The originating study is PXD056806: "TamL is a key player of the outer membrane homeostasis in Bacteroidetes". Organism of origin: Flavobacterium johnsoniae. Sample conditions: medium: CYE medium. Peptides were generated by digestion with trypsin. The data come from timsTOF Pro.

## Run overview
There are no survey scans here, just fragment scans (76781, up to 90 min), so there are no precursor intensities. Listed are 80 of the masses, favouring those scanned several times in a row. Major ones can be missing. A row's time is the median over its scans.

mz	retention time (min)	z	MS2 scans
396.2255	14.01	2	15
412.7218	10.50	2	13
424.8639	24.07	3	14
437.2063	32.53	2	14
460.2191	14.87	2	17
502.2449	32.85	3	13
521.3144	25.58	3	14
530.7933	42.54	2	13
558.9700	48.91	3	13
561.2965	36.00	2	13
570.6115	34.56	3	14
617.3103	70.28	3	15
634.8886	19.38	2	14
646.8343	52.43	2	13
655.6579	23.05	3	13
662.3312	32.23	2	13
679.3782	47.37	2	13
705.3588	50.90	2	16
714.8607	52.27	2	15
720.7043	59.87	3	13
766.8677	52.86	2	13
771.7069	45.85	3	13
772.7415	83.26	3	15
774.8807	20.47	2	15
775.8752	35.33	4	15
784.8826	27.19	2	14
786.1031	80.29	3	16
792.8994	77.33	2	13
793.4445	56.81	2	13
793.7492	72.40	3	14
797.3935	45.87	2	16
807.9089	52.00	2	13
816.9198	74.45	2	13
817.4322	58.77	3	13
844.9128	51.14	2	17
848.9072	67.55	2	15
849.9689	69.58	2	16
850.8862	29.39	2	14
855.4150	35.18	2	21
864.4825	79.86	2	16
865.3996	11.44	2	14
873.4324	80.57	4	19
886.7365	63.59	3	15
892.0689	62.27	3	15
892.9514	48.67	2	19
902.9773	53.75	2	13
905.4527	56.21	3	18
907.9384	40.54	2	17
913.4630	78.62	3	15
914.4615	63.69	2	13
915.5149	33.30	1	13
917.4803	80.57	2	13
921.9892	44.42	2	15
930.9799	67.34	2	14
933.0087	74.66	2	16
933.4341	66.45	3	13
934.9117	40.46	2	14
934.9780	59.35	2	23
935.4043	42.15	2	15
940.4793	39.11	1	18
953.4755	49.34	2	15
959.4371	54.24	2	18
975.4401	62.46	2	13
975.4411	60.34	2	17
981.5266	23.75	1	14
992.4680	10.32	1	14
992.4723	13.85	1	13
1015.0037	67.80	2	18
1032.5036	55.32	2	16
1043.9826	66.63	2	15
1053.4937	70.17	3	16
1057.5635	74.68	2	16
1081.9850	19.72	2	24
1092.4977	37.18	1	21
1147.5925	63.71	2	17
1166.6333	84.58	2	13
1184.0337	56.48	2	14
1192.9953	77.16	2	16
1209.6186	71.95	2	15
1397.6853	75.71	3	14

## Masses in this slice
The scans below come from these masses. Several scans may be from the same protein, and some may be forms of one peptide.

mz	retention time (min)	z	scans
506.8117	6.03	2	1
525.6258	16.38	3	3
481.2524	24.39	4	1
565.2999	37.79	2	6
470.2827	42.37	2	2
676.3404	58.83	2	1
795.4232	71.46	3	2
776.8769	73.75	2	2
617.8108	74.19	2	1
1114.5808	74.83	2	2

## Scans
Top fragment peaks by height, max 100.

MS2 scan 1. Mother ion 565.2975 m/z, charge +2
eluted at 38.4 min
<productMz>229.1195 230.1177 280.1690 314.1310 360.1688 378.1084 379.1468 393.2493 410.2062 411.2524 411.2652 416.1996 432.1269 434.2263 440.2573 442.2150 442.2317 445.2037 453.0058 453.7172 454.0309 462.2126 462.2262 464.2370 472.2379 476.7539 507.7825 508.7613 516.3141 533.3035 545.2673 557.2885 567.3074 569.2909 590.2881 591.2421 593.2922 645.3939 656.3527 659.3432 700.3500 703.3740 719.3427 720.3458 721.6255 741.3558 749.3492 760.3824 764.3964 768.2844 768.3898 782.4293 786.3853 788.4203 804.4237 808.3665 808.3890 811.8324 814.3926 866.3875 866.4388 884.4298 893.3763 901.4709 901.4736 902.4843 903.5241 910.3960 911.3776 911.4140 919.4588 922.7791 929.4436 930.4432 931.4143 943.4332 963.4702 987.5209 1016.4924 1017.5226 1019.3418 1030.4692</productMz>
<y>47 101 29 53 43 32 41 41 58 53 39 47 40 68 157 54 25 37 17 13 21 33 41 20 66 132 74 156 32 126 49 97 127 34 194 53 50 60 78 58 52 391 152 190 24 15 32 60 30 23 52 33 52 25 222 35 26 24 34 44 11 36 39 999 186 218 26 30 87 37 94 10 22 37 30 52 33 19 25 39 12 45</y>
Explained peaks:
462.23	y_4
590.29	y_5
703.37	y_6
804.42	y_7
901.47	y_8
507.78	y_9^2
229.12	b_2
445.20	y_4-17
442.23	y_8-18^2
472.24	internal TLQE
569.29	internal PTLQE
Shortlist:
* DIPTLQETGR: 0.99

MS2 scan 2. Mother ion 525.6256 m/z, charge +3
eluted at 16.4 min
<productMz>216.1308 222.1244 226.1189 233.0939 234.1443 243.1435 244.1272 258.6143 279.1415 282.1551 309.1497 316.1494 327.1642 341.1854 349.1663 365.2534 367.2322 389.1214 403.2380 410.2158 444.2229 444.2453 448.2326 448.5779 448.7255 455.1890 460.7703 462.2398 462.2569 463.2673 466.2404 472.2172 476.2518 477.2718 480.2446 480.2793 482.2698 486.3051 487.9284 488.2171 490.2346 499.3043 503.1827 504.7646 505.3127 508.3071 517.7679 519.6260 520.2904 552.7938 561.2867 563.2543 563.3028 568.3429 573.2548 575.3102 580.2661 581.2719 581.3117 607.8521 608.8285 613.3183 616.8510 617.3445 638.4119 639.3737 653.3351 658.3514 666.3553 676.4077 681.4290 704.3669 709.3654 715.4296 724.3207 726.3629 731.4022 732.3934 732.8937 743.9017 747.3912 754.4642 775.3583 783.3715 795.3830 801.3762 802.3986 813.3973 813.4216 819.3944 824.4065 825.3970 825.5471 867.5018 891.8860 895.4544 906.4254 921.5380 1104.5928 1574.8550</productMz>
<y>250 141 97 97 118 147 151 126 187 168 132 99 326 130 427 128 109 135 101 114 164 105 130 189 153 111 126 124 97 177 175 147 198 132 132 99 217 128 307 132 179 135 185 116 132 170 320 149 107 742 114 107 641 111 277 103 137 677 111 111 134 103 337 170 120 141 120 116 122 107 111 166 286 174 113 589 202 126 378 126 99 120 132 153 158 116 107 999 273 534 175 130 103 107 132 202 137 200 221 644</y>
Explained peaks:
466.24	y_4
581.27	y_5
709.37	y_6
1104.59	y_10
552.79	y_10^2
616.85	y_11^2
731.40	y_13^2
568.34	b_5
681.43	b_6
448.23	y_4-18
563.25	y_5-18
519.63	precursor-18^3
Shortlist:
* LTQKPIANKDSFGR: 0.99

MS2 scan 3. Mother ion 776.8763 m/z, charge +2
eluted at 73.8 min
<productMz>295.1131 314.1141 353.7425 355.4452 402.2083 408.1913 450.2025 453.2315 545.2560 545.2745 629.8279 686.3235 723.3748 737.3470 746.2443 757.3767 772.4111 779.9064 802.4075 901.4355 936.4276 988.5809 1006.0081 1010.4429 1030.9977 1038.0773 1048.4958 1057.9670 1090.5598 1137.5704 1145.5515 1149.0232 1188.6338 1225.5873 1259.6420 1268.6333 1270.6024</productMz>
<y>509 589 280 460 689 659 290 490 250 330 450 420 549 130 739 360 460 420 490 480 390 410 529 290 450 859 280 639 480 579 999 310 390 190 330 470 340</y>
Explained peaks:
545.27	y_5
901.44	y_8
1048.50	y_9
1145.55	y_10
629.83	y_11^2
295.11	b_2
408.19	b_3
Shortlist:
* MYIPFENLPGESR: 0.90

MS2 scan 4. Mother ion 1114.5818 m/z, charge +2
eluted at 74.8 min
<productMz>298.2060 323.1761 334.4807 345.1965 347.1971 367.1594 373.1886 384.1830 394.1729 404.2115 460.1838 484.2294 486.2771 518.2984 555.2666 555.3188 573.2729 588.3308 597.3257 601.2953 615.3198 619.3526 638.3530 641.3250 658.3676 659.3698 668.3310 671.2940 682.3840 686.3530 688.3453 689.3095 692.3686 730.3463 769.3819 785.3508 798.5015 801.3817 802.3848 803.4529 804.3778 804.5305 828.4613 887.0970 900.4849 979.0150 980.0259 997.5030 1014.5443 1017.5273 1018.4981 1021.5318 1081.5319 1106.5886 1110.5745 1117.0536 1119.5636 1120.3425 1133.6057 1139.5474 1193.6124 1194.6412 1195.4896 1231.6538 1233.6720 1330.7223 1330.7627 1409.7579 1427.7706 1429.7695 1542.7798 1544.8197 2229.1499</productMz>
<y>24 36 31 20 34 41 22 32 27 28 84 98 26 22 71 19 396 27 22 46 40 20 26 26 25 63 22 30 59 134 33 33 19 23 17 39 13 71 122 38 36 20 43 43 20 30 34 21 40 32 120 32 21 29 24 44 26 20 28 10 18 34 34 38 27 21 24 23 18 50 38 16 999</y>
Explained peaks:
404.21	y_4
1017.53	y_10
1231.65	y_12
1330.72	y_13
1427.77	y_14
1542.78	y_15
828.46	y_16^2
979.02	y_19^2
1014.54	y_20^2
460.18	b_5
573.27	b_6
686.35	b_7
801.38	b_8
997.50	b_10
1409.76	b_14
688.35	y_7-17
802.38	y_8-17
555.27	b_6-18
668.33	b_7-18
1193.61	b_12-18
373.19	internal AGMI
Shortlist:
* AEAGMIIDPVTLPTNSTIADAK: 0.99

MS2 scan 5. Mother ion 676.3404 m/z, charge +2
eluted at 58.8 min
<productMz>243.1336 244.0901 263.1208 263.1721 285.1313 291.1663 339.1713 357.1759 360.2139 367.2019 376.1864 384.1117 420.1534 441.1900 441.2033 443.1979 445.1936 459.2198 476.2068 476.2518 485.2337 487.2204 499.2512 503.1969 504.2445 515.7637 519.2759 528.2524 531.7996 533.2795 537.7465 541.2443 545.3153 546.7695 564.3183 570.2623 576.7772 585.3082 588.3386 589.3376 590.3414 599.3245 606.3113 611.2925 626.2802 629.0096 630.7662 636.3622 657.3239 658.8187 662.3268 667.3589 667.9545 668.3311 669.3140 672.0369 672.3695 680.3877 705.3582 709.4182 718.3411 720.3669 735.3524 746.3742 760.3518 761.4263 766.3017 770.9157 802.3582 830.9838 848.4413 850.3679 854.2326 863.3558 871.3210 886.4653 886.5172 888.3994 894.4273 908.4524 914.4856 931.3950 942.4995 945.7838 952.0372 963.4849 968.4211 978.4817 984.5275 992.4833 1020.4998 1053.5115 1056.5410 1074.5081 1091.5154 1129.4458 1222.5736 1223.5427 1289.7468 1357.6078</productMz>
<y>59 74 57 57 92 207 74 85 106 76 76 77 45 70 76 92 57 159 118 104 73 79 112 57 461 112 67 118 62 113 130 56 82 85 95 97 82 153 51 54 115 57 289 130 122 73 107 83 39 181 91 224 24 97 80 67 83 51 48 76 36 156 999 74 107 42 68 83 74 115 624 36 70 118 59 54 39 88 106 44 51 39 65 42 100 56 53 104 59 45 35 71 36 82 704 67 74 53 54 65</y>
Explained peaks:
291.17	y_3
519.28	y_5
606.31	y_6
735.35	y_7
848.44	y_8
1091.52	y_10
504.24	b_4
746.37	b_6
1074.51	y_10-17
537.75	y_10-17^2
611.29	y_11-17^2
487.22	b_4-17
599.32	b_5-18
476.25	a_4
357.18	internal NEI
445.19	internal ESEV
Shortlist:
* LFNEIESEVSGK: 0.99

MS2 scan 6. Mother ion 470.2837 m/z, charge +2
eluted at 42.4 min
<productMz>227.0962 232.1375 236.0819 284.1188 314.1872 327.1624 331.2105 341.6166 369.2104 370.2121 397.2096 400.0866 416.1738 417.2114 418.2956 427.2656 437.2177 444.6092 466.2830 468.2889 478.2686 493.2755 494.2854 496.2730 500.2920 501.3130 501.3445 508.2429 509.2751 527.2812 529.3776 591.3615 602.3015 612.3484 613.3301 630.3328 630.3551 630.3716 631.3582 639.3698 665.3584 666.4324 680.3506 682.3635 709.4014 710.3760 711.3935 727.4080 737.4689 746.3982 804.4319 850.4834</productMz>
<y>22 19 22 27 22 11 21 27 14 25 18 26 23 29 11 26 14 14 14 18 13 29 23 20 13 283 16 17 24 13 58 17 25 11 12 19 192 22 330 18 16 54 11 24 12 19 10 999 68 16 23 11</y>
Explained peaks:
232.14	y_2
331.21	y_3
501.31	y_5
630.36	y_6
727.41	y_7
496.27	b_5
314.19	y_3-17
427.27	y_4-17
612.35	y_6-18
613.33	y_6-17
709.40	y_7-18
710.38	y_7-17
478.27	b_5-18
397.21	internal PEGI
Shortlist:
* LVPEGIVGR: 0.99

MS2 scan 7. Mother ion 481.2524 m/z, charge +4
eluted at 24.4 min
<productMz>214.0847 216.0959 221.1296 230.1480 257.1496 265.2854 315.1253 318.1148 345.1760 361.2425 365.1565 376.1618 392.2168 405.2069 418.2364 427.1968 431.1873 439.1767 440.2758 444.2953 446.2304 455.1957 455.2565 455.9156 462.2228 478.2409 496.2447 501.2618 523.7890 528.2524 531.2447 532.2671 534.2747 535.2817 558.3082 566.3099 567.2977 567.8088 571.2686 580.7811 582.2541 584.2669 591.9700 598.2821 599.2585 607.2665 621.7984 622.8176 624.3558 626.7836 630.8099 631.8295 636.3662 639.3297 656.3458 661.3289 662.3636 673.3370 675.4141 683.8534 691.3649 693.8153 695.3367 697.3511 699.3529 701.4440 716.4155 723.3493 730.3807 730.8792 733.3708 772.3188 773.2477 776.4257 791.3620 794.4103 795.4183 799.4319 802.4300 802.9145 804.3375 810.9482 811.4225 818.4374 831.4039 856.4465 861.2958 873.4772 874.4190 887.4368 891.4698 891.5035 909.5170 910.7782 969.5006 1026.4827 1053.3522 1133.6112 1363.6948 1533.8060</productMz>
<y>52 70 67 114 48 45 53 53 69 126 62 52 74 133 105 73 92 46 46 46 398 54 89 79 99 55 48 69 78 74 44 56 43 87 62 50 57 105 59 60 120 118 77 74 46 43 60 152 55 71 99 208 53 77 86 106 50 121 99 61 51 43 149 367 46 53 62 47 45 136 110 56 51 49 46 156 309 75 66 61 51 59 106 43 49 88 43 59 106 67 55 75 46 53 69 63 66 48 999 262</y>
Explained peaks:
361.24	y_3
675.41	y_6
909.52	y_8
455.26	y_8^2
523.79	y_9^2
1133.61	y_10
567.30	y_10^2
631.83	y_11^2
1363.69	y_12
1533.81	y_14
446.23	b_5
230.15	y_2-18
891.50	y_8-18
558.31	y_10-18^2
622.82	y_11-18^2
673.34	y_12-18^2
730.38	y_13-17^2
345.18	internal SSGI
662.36	internal PHNVTI
Shortlist:
* ITSSGITESHPHNVTITK: 0.99

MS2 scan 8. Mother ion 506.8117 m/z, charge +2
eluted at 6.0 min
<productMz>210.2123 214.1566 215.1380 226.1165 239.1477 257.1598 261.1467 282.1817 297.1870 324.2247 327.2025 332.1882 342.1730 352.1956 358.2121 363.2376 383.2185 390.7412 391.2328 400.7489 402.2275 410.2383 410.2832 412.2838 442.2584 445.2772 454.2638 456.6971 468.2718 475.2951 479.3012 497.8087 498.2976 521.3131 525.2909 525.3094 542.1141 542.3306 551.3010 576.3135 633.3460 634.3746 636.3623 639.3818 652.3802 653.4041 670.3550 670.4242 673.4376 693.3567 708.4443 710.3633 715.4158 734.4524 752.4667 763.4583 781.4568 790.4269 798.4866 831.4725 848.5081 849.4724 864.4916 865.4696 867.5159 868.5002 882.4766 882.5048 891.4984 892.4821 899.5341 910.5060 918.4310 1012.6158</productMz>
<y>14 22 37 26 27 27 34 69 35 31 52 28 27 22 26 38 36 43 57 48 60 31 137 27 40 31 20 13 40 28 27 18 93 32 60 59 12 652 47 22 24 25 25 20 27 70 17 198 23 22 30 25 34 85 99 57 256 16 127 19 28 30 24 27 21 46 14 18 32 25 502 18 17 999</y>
Explained peaks:
332.19	y_3
445.28	y_4
542.33	y_5
670.42	y_6
798.49	y_7
899.53	y_8
215.14	b_2
752.47	b_7
525.31	y_5-17
653.40	y_6-17
327.20	y_6-17^2
781.46	y_7-17
391.23	y_7-17^2
882.50	y_8-17
454.26	b_4-17
734.45	b_7-18
848.51	b_8-18
849.47	b_8-17
497.81	precursor-18^2
498.30	precursor-17^2
1012.62	precursor
257.16	internal QK
282.18	internal PIA
Shortlist:
* LTQKPIANK: 0.99

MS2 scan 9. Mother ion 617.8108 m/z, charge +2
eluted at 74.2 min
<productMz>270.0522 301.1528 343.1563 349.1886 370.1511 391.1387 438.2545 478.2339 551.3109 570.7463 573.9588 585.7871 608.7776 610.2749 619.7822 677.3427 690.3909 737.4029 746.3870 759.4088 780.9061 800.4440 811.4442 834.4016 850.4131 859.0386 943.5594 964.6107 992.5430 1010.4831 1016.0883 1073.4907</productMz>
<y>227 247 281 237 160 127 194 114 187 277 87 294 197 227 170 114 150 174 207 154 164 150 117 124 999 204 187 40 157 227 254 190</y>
Explained peaks:
349.19	y_3
478.23	y_4
690.39	y_6
850.41	y_7
Shortlist:
* GDVLC[Carbamidomethyl]VIEAMK: 0.90

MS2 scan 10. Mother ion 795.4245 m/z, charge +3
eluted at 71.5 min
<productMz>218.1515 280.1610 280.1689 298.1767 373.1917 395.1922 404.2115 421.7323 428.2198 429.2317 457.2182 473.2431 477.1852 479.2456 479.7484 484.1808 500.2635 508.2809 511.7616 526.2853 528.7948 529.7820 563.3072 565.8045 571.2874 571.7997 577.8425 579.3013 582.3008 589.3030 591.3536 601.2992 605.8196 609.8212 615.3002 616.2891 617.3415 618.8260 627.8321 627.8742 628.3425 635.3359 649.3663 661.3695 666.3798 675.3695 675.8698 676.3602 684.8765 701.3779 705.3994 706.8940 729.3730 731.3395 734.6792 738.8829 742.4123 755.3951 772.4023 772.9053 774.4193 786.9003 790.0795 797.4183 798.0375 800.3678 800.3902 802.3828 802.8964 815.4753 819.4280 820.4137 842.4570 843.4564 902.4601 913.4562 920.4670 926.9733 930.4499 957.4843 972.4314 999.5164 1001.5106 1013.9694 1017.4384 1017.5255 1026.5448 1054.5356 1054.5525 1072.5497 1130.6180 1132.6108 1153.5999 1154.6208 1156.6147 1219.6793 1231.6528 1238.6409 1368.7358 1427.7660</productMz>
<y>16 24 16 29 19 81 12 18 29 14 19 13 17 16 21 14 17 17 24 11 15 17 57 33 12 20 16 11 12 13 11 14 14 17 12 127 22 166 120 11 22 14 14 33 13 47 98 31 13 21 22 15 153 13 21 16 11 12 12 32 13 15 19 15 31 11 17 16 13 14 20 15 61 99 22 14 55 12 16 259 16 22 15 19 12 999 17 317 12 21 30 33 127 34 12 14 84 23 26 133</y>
Compared with scan 4, this peptide measures about 156.10 Da heavier. Recurring here: scan 4's y_4, y_10, y_12 and y_14. Shifted by that mass: scan 4's b_5 to 616.29 (b_6 here), b_6 to 729.37 (b_7 here), b_7 to 842.46 (b_8 here), b_8 to 957.48 (b_9 here), b_10 to 1153.60 (b_11 here).
Explained peaks:
218.15	y_2
404.21	y_4
819.43	y_8
920.47	y_9
1017.53	y_10
1130.62	y_11
565.80	y_11^2
1231.65	y_12
1427.77	y_14
428.22	b_4
616.29	b_6
729.37	b_7
842.46	b_8
421.73	b_8^2
957.48	b_9
479.25	b_9^2
1054.54	b_10
1153.60	b_11
627.83	b_12^2
1026.54	b_20^2
500.26	y_5-17
802.38	y_8-17
902.46	y_9-18
999.52	y_10-18
618.83	b_12-18^2
675.37	b_13-18^2
675.87	b_13-17^2
774.42	b_15-18^2
701.38	a_7
298.18	internal PVT
373.19	internal AGMI
473.24	internal MIID
Shortlist:
* RAEAGMIIDPVTLPTNSTIADAK: 0.99

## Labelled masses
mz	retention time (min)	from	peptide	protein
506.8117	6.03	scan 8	LTQKPIANK	guaB
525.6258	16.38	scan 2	LTQKPIANKDSFGR	guaB
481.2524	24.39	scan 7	ITSSGITESHPHNVTITK	guaB
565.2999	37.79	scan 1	DIPTLQETGR	guaB
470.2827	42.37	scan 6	LVPEGIVGR	guaB
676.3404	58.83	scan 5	LFNEIESEVSGK	Biotin carboxyl carrier protein of acetyl-CoA carboxylase (A0A1M5TIH6)
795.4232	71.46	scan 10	RAEAGMIIDPVTLPTNSTIADAK	guaB
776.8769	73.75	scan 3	MYIPFENLPGESR	ABC transporter ATPase (A0A1M5IEG2)
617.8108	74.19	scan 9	GDVLC[Carbamidomethyl]VIEAMK	Biotin carboxyl carrier protein of acetyl-CoA carboxylase (A0A1M5TIH6)
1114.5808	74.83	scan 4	AEAGMIIDPVTLPTNSTIADAK	guaB

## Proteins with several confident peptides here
- Scans 1, 2, 4, 6, 7, 8 and 10: 7 peptides of Inosine-5'-monophosphate dehydrogenase (guaB, A0A1M7C5P0). These scans cover residues 92-114, 207-220, 416-424, 453-462 and 466-483 of its 490 residues.
- Scans 5 and 9: 2 peptides of Biotin carboxyl carrier protein of acetyl-CoA carboxylase (SAMN05444388_111144, A0A1M5TIH6). These scans cover residues 116-138 of its 162 residues.